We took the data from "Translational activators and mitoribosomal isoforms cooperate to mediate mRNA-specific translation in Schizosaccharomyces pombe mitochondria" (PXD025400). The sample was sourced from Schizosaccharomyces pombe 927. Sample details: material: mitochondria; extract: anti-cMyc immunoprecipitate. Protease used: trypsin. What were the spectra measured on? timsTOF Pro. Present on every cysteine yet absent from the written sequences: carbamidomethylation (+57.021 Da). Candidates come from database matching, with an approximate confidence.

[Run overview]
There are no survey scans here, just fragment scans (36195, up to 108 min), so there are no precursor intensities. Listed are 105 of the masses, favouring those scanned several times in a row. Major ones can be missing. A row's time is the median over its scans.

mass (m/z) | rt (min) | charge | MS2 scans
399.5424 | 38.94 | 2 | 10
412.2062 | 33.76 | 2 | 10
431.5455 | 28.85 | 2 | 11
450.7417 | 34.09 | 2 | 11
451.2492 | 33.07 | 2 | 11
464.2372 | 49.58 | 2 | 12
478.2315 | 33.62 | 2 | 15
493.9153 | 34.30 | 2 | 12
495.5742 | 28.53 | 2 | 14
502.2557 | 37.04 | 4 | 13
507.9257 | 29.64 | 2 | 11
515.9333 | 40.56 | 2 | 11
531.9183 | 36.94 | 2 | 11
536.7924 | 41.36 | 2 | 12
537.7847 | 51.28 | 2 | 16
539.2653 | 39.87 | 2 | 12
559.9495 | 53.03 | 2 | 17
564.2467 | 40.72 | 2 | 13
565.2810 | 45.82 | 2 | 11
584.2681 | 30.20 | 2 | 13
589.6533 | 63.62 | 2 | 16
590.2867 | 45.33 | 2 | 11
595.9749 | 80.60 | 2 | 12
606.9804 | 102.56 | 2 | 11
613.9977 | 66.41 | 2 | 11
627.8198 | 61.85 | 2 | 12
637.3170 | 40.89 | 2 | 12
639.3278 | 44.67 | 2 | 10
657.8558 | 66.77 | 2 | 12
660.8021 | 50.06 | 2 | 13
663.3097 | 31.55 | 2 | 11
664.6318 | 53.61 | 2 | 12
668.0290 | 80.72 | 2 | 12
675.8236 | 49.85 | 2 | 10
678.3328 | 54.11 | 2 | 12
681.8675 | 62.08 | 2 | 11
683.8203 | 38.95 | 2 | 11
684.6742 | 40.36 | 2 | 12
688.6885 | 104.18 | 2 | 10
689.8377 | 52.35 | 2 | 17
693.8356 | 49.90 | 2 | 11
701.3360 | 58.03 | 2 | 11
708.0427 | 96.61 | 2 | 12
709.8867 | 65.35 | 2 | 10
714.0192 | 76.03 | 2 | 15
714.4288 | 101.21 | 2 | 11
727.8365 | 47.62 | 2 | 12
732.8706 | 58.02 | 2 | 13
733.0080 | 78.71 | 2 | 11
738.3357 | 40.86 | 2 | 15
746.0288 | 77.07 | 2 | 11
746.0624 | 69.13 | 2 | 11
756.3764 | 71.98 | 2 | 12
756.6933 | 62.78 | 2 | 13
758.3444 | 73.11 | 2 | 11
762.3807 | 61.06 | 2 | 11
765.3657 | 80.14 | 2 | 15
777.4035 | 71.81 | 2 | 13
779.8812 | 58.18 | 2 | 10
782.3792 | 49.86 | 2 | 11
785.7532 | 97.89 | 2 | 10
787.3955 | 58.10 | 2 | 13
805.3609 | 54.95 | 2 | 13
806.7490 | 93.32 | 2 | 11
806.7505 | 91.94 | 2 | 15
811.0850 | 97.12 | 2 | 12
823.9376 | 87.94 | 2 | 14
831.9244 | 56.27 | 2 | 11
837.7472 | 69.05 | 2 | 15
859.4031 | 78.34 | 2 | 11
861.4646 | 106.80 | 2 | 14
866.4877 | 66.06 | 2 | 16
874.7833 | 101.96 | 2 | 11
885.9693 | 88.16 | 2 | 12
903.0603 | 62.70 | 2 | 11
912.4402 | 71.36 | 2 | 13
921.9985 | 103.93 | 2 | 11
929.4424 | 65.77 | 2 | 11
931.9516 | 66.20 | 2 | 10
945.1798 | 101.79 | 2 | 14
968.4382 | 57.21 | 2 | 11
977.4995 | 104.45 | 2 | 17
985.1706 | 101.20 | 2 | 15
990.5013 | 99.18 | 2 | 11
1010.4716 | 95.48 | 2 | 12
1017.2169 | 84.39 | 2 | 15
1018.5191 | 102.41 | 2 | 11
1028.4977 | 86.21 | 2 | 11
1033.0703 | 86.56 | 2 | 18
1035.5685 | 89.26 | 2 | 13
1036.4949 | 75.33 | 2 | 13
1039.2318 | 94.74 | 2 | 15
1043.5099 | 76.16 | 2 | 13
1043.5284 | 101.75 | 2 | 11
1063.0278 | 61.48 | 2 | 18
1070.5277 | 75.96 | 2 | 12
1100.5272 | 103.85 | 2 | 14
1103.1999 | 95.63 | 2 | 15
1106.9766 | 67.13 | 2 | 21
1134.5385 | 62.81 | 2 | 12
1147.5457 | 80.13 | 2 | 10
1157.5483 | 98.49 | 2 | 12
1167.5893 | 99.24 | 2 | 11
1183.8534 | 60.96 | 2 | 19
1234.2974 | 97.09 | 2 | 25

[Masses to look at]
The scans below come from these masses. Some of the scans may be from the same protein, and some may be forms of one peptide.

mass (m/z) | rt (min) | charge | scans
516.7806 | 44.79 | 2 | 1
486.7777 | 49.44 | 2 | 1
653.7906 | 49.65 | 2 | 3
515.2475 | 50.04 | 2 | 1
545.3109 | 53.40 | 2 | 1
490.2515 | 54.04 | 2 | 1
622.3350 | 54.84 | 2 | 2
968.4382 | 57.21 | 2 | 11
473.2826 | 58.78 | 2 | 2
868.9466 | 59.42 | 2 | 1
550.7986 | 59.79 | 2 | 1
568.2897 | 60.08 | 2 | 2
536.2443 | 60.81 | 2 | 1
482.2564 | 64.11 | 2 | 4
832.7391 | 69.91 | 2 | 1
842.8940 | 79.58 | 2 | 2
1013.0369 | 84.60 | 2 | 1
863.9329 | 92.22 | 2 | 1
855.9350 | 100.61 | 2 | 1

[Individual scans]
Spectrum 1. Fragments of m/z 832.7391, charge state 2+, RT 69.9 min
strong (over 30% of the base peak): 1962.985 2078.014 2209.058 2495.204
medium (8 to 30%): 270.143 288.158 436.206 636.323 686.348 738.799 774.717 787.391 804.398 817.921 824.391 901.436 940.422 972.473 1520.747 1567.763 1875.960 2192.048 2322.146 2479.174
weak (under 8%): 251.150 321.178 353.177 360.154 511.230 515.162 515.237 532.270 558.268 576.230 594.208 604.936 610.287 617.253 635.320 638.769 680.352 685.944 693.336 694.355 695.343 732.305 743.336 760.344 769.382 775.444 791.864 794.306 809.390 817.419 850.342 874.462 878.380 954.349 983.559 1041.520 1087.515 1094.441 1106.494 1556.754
Sequence: unassigned

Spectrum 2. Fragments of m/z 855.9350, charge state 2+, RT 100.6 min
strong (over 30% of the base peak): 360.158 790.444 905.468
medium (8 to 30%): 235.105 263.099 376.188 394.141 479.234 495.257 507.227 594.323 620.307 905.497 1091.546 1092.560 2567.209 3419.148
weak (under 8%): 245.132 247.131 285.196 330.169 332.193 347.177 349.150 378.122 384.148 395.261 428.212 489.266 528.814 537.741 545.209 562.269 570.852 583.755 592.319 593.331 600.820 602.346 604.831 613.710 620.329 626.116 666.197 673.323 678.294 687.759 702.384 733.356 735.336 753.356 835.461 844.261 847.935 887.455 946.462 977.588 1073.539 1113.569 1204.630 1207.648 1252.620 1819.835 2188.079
Sequence: LMDFLWDPVVYGQK [near certain]
Protein: Uncharacterized alpha-1,2-galactosyltransferase C637.06 (SPAC637.06, P78817)
Ion assignments: y_3 = 332.193 | y_4 = 495.257 | y_5 = 594.323 | y_7 = 790.444 | y_8 = 905.468 | y_9 = 1091.546 | y_10 = 1204.630 | b_2 = 245.132 | b_3 = 360.158 | b_4 = 507.227 | b_5 = 620.307 | y_8-18 = 887.455 | y_9-18 = 1073.539 | a_4 = 479.234 | a_5 = 592.319 | int. YGQ = 349.150 | int. DFL = 376.188 | int. MDF = 394.141 | int. DFLW = 562.269

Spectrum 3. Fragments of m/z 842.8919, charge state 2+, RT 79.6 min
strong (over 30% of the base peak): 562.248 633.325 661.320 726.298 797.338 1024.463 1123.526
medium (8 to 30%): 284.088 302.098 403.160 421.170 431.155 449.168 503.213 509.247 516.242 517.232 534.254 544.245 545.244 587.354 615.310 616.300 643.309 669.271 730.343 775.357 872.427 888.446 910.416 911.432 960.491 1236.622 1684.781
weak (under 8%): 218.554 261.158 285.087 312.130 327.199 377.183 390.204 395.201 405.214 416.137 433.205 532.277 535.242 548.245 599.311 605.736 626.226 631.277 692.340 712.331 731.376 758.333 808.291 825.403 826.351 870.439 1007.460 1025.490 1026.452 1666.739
Sequence: EGDFLVNLAGCNYGR [near certain]
Protein: Uncharacterized alpha-1,2-galactosyltransferase C637.06 (SPAC637.06, P78817)
Ion assignments: y_3 = 395.201 | y_4 = 509.247 | y_5 = 669.271 | y_6 = 726.298 | y_7 = 797.338 | y_8 = 910.416 | y_9 = 1024.463 | y_10 = 1123.526 | y_11 = 1236.622 | y_12^2 = 692.340 | b_3 = 302.098 | b_4 = 449.168 | b_5 = 562.248 | b_6 = 661.320 | b_7 = 775.357 | b_8 = 888.446 | b_3-18 = 284.088 | b_4-18 = 431.155 | b_5-18 = 544.245 | b_6-18 = 643.309 | b_7-17 = 758.333 | b_8-18 = 870.439 | a_4 = 421.170 | a_5 = 534.254 | a_6 = 633.325 | precursor = 1684.781 | int. FL = 261.158 | int. GDFL = 433.205

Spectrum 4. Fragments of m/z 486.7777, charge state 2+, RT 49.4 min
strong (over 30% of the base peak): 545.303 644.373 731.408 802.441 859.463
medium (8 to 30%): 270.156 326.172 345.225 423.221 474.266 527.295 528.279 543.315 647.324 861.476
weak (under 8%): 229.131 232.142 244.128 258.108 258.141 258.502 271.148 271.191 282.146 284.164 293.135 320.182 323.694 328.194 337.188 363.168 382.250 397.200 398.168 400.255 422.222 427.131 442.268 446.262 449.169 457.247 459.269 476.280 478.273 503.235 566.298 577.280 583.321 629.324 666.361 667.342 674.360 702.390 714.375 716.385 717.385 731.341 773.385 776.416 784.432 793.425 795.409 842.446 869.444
Sequence: LGASVAEGLR [near certain]
Protein: Triosephosphate isomerase (tpi1, P07669)
Ion assignments: y_3 = 345.225 | y_4 = 474.266 | y_5 = 545.303 | y_6 = 644.373 | y_7 = 731.408 | y_8 = 802.441 | y_9 = 859.463 | y_3-17 = 328.194 | y_5-18 = 527.295 | y_5-17 = 528.279 | y_7-17 = 714.375 | y_8-18 = 784.432 | b_8-18 = 667.342 | int. AEG = 258.108

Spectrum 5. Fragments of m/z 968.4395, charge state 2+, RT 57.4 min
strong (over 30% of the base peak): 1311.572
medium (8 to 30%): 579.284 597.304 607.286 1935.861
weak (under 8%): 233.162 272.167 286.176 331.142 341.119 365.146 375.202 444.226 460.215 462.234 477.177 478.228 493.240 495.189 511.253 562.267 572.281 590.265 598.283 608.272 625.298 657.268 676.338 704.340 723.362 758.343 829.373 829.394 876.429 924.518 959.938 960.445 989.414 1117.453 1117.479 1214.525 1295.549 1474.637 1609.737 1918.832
Sequence: LFNSYPPGACAGEGENPR [near certain]
Protein: Uncharacterized alpha-1,2-galactosyltransferase C637.06 (SPAC637.06, P78817)
Ion assignments: y_2 = 272.167 | y_5 = 572.281 | y_7 = 758.343 | y_8 = 829.373 | y_9 = 989.414 | y_11 = 1117.479 | y_12 = 1214.525 | y_13 = 1311.572 | y_14 = 1474.637 | b_3 = 375.202 | b_4 = 462.234 | b_5 = 625.298 | b_8 = 876.429 | b_4-18 = 444.226 | b_5-18 = 607.286 | b_5-17 = 608.272 | b_6-18 = 704.340 | a_2 = 233.162 | a_5 = 597.304 | precursor-17^2 = 959.938 | precursor = 1935.861 | int. NSY = 365.146 | precursor-17^2+i = 960.445

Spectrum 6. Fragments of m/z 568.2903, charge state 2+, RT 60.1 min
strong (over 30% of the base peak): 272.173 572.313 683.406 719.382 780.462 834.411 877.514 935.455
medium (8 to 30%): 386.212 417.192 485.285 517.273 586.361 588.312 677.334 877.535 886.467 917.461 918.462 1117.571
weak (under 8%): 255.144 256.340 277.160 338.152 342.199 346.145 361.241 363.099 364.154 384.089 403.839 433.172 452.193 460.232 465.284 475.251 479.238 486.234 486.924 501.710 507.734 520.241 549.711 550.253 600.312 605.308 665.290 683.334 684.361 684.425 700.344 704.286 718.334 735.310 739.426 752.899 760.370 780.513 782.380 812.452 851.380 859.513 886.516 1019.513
Sequence: SLTDFSVNPR [near certain]
Protein: Meiotically up-regulated gene 61 protein (mug61, O13712)
Ion assignments: y_2 = 272.173 | y_3 = 386.212 | y_4 = 485.285 | y_5 = 572.313 | y_6 = 719.382 | y_7 = 834.411 | y_8 = 935.455 | b_4 = 417.192 | y_2-17 = 255.144 | y_8-18 = 917.461

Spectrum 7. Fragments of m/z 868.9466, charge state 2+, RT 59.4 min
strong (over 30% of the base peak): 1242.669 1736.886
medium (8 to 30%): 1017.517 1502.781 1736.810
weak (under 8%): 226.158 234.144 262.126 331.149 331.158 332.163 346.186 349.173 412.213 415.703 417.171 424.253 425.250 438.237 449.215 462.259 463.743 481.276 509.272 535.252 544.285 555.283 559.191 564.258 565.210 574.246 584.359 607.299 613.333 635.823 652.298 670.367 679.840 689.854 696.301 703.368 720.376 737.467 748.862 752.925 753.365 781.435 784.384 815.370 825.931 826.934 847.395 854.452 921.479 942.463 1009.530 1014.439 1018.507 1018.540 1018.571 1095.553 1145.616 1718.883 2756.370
Sequence: SFPYPKPGTSNVLDSK [near certain]
Protein: Uncharacterized alpha-1,2-galactosyltransferase C637.06 (SPAC637.06, P78817)
Ion assignments: y_2 = 234.144 | y_3 = 349.173 | y_4 = 462.259 | y_10 = 1017.517 | y_10^2 = 509.272 | y_11 = 1145.616 | y_12 = 1242.669 | y_13^2 = 703.368 | y_14 = 1502.781 | b_3 = 332.163 | b_6 = 720.376 | y_3-18 = 331.158 | y_12-17^2 = 613.333 | precursor = 1736.886 | int. PKPGT = 481.276

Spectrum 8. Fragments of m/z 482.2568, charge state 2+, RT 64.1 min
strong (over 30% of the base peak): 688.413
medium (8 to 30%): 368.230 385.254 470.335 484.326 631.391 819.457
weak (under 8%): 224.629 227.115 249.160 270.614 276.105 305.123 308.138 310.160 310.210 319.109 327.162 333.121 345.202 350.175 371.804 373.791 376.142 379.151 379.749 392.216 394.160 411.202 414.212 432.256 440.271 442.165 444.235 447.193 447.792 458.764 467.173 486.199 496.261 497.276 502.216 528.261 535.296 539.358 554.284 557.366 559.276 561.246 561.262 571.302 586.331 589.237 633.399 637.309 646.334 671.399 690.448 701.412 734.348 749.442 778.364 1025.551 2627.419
Sequence: SGMGFVPLR [near certain]
Protein: Uncharacterized alpha-1,2-galactosyltransferase C637.06 (SPAC637.06, P78817)
Ion assignments: y_3 = 385.254 | y_4 = 484.326 | y_5 = 631.391 | y_6 = 688.413 | y_7 = 819.457 | b_3 = 276.105 | b_4 = 333.121 | y_3-17 = 368.230 | y_6-17 = 671.399 | b_6-18 = 561.246 | int. VPL = 310.210

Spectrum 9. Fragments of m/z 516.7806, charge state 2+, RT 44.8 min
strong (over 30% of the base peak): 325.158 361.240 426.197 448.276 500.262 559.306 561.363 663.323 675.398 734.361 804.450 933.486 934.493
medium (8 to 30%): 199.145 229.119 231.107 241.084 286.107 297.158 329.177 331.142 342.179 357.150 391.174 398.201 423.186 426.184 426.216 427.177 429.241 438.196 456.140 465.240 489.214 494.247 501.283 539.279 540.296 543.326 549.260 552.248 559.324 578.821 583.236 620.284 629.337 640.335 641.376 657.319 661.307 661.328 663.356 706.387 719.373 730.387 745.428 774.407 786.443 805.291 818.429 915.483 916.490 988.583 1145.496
Sequence: VEENISLTK [near certain]
Protein: Meiotically up-regulated gene 61 protein (mug61, O13712)
Ion assignments: y_3 = 361.240 | y_4 = 448.276 | y_5 = 561.363 | y_6 = 675.398 | y_7 = 804.450 | y_8 = 933.486 | b_2 = 229.119 | y_7-18 = 786.443 | y_8-18 = 915.483 | y_8-18+i = 916.490

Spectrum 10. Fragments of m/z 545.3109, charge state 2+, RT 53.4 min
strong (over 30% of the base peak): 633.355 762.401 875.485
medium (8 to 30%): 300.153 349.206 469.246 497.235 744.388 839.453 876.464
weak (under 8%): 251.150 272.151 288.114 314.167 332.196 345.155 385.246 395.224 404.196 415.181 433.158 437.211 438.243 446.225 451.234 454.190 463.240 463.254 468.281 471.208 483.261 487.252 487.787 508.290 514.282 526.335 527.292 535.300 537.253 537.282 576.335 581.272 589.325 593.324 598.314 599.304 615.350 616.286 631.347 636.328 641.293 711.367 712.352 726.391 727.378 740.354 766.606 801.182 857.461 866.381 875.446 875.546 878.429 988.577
Sequence: TIIEGLNTTK [near certain]
Protein: Triosephosphate isomerase (tpi1, P07669)
Ion assignments: y_3 = 349.206 | y_4 = 463.254 | y_5 = 576.335 | y_6 = 633.355 | y_7 = 762.401 | y_8 = 875.485 | y_8^2 = 438.243 | y_9 = 988.577 | b_5 = 514.282 | y_4-17 = 446.225 | y_6-18 = 615.350 | y_7-18 = 744.388 | y_8-18 = 857.461 | int. IEG = 300.153

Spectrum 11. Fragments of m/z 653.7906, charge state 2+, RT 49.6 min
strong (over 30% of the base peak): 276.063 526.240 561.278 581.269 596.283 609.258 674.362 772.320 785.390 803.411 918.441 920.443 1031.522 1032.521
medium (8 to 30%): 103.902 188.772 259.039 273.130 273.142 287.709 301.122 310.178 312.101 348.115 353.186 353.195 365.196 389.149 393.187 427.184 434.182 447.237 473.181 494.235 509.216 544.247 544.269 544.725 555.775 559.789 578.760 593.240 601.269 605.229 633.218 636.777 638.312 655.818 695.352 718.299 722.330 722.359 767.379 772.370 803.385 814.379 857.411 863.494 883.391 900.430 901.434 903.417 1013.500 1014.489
Sequence: DCLDEINHYK [near certain]
Protein: Uncharacterized alpha-1,2-galactosyltransferase C637.06 (SPAC637.06, P78817)
Ion assignments: y_2 = 310.178 | y_3 = 447.237 | y_4 = 561.278 | y_5 = 674.362 | y_6 = 803.411 | y_7 = 918.441 | y_8 = 1031.522 | y_9^2 = 596.283 | b_2 = 276.063 | b_3 = 389.149 | b_5 = 633.218 | y_4-17 = 544.247 | y_6-18 = 785.390 | y_7-18 = 900.430 | y_8-18 = 1013.500 | y_8-17 = 1014.489 | a_5 = 605.229 | int. INH = 365.196 | int. EINH = 494.235

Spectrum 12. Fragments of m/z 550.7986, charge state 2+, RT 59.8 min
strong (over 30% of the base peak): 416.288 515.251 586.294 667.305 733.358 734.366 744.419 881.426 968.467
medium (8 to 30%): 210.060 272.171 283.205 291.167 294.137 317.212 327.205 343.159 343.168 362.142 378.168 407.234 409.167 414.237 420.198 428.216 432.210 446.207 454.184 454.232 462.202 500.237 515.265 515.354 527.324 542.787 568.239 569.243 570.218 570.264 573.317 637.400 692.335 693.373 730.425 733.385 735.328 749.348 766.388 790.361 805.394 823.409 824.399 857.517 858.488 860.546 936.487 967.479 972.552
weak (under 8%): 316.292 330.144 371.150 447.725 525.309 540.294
Sequence: QDIDNVVGLK [near certain]
Protein: Meiotically up-regulated gene 61 protein (mug61, O13712)
Ion assignments: y_3 = 317.212 | y_4 = 416.288 | y_5 = 515.354 | y_7 = 744.419 | y_8 = 857.517 | y_9 = 972.552 | b_4-18 = 454.184 | b_5-18 = 568.239 | b_6-18 = 667.305 | b_7-18 = 766.388 | b_8-18 = 823.409 | b_9-18 = 936.487 | int. IDN = 343.159 | int. DNVV = 428.216

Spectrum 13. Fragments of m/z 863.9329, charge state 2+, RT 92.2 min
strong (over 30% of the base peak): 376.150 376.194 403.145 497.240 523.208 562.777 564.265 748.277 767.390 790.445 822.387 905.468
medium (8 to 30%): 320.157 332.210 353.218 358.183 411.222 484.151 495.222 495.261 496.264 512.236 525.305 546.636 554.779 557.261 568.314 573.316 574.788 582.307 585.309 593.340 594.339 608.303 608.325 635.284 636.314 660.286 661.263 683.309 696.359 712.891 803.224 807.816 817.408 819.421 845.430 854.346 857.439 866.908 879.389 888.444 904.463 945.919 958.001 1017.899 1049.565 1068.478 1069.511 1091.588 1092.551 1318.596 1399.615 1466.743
Against scan 2, the neutral mass is about 16.00 Da heavier. The peaks in common include scan 2's y_4, y_7 and y_8. Shifted by that mass: scan 2's b_3 to 376.150, b_5 to 636.314.
Sequence: LM(ox)DFLWDPVVYGQK [very likely]
Protein: Uncharacterized alpha-1,2-galactosyltransferase C637.06 (SPAC637.06, P78817)
Ion assignments: y_4 = 495.261 | y_7 = 790.445 | y_8 = 905.468 | y_12 = 1466.743 | b_3 = 376.150 | b_5 = 636.314 | b_6 = 822.387 | y_8-17 = 888.444 | int. DPVV = 411.222

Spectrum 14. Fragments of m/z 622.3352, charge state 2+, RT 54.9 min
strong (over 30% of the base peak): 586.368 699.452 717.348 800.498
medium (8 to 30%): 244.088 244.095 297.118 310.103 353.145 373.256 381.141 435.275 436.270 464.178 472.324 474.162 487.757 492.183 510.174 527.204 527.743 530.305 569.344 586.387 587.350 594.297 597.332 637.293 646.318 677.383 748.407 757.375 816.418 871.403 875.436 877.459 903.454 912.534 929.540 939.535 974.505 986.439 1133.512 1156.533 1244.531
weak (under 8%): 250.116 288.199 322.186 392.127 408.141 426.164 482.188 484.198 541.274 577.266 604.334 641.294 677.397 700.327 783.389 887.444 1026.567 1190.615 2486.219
Sequence: EANETINVVVR [near certain]
Protein: Triosephosphate isomerase (tpi1, P07669)
Ion assignments: y_3 = 373.256 | y_4 = 472.324 | y_5 = 586.368 | y_6 = 699.452 | y_7 = 800.498 | y_8 = 929.540 | y_5-17 = 569.344 | b_3-18 = 297.118 | b_4-18 = 426.164 | b_5-18 = 527.204 | int. NE = 244.095

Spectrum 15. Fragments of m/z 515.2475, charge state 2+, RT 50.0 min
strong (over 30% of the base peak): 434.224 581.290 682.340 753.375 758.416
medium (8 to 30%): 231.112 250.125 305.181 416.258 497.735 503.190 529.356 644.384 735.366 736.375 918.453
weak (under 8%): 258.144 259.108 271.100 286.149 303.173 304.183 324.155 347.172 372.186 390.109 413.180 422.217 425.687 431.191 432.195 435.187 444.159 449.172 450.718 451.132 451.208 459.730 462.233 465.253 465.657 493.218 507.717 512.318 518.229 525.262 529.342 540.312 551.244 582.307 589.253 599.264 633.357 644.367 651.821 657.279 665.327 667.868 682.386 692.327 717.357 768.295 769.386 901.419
Sequence: EFATFESAK [near certain]
Protein: Meiotically up-regulated gene 61 protein (mug61, O13712)
Ion assignments: y_3 = 305.181 | y_4 = 434.224 | y_5 = 581.290 | y_6 = 682.340 | y_7 = 753.375 | y_8^2 = 450.718 | y_7-18 = 735.366 | b_2-18 = 259.108 | b_4-18 = 431.191 | int. FESA = 435.187

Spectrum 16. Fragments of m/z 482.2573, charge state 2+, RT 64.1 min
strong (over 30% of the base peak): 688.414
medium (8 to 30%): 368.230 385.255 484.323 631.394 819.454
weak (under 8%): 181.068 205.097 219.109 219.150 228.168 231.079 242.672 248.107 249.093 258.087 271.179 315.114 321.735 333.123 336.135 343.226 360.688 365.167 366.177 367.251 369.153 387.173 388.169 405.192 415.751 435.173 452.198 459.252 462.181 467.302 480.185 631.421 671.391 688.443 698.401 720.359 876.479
The same precursor as scan 8 and at about the same time. The peaks in common include that scan's b_4, y_3, y_4, y_5, y_6 and y_7.
Sequence: SGMGFVPLR [near certain]
Protein: Uncharacterized alpha-1,2-galactosyltransferase C637.06 (SPAC637.06, P78817)
Ion assignments: y_3 = 385.255 | y_4 = 484.323 | y_5 = 631.394 | y_6 = 688.414 | y_7 = 819.454 | y_8 = 876.479 | b_4 = 333.123 | b_5 = 480.185 | y_2-17 = 271.179 | y_3-17 = 368.230 | y_4-17 = 467.302 | y_6-17 = 671.391 | b_3-18 = 258.087 | b_4-18 = 315.114 | b_5-18 = 462.181 | a_3 = 248.107 | a_5 = 452.198 | int. GF = 205.097 | int. MGF = 336.135

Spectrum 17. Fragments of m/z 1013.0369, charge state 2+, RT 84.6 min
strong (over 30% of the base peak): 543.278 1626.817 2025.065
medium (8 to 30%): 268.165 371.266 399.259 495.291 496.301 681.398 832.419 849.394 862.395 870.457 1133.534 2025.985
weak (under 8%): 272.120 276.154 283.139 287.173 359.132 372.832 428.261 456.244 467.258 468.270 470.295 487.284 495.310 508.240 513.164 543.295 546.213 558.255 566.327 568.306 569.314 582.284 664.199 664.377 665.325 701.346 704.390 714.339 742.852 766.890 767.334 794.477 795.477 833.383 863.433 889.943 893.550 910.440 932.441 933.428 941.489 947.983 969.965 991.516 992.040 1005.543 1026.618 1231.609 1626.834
Sequence: VSVIPNALVAENFQPDPSK [very likely]
Protein: Phosphatidylinositol N-acetylglucosaminyltransferase gpi3 subunit (gpi3, P87172)
Ion assignments: y_5 = 543.278 | y_8 = 932.441 | y_11 = 1231.609 | y_15 = 1626.817 | y_16^2 = 870.457 | b_4 = 399.259 | b_7 = 681.398 | b_8 = 794.477 | b_9 = 893.550 | y_10-17^2 = 558.255 | b_3-18 = 268.165 | b_7-17 = 664.377 | a_4 = 371.266 | precursor = 2025.065 | int. PNA = 283.139 | int. PNALV = 495.291 | int. PNALVA = 566.327 | b_8+i = 795.477

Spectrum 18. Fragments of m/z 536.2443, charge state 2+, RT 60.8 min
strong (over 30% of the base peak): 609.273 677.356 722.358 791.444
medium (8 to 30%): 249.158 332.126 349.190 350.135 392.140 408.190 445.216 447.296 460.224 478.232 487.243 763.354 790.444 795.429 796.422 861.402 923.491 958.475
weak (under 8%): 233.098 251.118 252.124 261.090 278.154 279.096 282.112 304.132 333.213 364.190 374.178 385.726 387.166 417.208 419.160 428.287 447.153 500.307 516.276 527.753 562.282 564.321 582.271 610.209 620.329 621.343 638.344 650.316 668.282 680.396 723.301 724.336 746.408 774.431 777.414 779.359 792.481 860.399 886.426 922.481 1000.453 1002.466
Sequence: ADYIMEAMK [near certain]
Protein: Uncharacterized alpha-1,2-galactosyltransferase C637.06 (SPAC637.06, P78817)
Ion assignments: y_2 = 278.154 | y_3 = 349.190 | y_4 = 478.232 | y_5 = 609.273 | y_6 = 722.358 | y_8 = 1000.453 | b_3 = 350.135 | b_6 = 723.301 | y_4-18 = 460.224 | b_3-18 = 332.126

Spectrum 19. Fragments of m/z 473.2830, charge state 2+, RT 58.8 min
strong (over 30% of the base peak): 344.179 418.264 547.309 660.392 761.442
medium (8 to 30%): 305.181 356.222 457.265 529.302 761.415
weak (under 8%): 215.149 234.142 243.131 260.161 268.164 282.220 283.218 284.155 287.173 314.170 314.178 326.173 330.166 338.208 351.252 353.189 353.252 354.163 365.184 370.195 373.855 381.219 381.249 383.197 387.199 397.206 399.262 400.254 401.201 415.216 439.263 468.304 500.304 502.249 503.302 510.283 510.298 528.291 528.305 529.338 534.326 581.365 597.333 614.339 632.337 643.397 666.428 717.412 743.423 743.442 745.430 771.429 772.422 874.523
Sequence: LATLELSAK [toss-up] or LATLLESAK [long shot]
The order of two neighbouring residues is in doubt.
Ion assignments for the first candidate: y_3 = 305.181 | y_4 = 418.264 | y_5 = 547.309 | y_6 = 660.392 | y_7 = 761.442 | y_7^2 = 381.219 | b_4 = 399.262 | b_5 = 528.305 | y_3-18 = 287.173 | y_4-18 = 400.254 | y_5-18 = 529.302 | y_7-18 = 743.423 | b_3-18 = 268.164 | b_4-18 = 381.249 | b_5-18 = 510.298 | a_5 = 500.304 | int. TLE-18 = 326.173 | int. ELS = 330.166 | int. TLE = 344.179 | int. ELSA = 401.201 | int. ATLE = 415.216 | int. TLEL = 457.265

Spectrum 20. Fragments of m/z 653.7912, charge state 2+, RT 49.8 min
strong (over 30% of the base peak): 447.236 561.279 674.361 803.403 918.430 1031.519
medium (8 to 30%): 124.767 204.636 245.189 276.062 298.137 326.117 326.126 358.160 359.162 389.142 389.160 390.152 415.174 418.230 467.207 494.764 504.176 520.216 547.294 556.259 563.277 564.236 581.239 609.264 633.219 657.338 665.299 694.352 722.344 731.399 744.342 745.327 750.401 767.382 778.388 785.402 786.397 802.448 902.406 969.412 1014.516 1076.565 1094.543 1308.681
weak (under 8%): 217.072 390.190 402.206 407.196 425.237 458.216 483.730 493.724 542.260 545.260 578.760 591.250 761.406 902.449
Same precursor as scan 11 and at about the same time. Shared peaks include that scan's b_2, b_5, y_3, y_4, y_5, y_6, y_7 and y_8.
Sequence: DCLDEINHYK [near certain]
Protein: Uncharacterized alpha-1,2-galactosyltransferase C637.06 (SPAC637.06, P78817)
Ion assignments: y_3 = 447.236 | y_4 = 561.279 | y_5 = 674.361 | y_6 = 803.403 | y_6^2 = 402.206 | y_7 = 918.430 | y_8 = 1031.519 | b_2 = 276.062 | b_4 = 504.176 | b_5 = 633.219 | y_5-17 = 657.338 | y_6-18 = 785.402 | int. LDE = 358.160 | int. NHY = 415.174

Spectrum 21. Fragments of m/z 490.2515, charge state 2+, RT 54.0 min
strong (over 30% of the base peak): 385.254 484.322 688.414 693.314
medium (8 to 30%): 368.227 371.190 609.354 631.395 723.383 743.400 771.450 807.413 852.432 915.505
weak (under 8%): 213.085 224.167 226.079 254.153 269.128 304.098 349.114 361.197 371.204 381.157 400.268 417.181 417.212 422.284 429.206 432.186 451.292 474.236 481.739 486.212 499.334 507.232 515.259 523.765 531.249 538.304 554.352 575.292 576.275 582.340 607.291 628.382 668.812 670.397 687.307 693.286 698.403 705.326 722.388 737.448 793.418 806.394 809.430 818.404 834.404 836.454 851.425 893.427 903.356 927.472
Relative to scan 16, this peptide measures about 15.99 Da heavier. The peaks in common include scan 16's y_3, y_4, y_5 and y_6. Moved by the same mass: that scan's b_4 to 349.114.
Sequence: SGM(ox)GFVPLR [near certain]
Protein: Uncharacterized alpha-1,2-galactosyltransferase C637.06 (SPAC637.06, P78817)
Ion assignments: y_3 = 385.254 | y_4 = 484.322 | y_5 = 631.395 | y_6 = 688.414 | b_4 = 349.114 | y_3-17 = 368.227 | y_7-64 = 771.450 | b_5-64 = 432.186 | precursor-17^2 = 481.739

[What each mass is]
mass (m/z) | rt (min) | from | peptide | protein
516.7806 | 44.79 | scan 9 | VEENISLTK | mug61
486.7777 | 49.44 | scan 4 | LGASVAEGLR | tpi1
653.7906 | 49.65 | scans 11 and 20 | DCLDEINHYK | SPAC637.06
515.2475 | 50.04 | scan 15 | EFATFESAK | mug61
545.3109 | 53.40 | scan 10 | TIIEGLNTTK | tpi1
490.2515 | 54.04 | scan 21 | SGM(ox)GFVPLR | SPAC637.06
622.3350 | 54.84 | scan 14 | EANETINVVVR | tpi1
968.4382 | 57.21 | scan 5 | LFNSYPPGACAGEGENPR | SPAC637.06
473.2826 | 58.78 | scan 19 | LATLELSAK (uncertain) | -
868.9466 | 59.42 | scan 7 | SFPYPKPGTSNVLDSK | SPAC637.06
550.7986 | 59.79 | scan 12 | QDIDNVVGLK | mug61
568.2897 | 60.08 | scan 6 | SLTDFSVNPR | mug61
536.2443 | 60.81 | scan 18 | ADYIMEAMK | SPAC637.06
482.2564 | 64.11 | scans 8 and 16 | SGMGFVPLR | SPAC637.06
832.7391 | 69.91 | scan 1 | unassigned | -
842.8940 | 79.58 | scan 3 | EGDFLVNLAGCNYGR | SPAC637.06
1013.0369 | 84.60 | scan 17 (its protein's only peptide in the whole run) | VSVIPNALVAENFQPDPSK | gpi3 (rests on one peptide)
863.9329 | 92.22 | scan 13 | LM(ox)DFLWDPVVYGQK | SPAC637.06
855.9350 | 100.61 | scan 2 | LMDFLWDPVVYGQK | SPAC637.06

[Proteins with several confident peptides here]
- Scans 2, 3, 5, 7, 8, 11, 13, 16, 18, 20 and 21: 7 peptides of Uncharacterized alpha-1,2-galactosyltransferase C637.06 (SPAC637.06, P78817). These scans cover residues 16-31, 139-147, 237-250, 274-300 and 307-331 of its 347 residues.
- Scans 4, 10 and 14: 3 peptides of Triosephosphate isomerase (tpi1, P07669). These scans cover residues 22-31, 135-145 and 196-205 of its 249 residues.
- Scans 6, 9, 12 and 15: 4 peptides of Meiotically up-regulated gene 61 protein (mug61, O13712). These scans cover residues 427-435, 598-606, 626-635 and 760-769 of its 844 residues.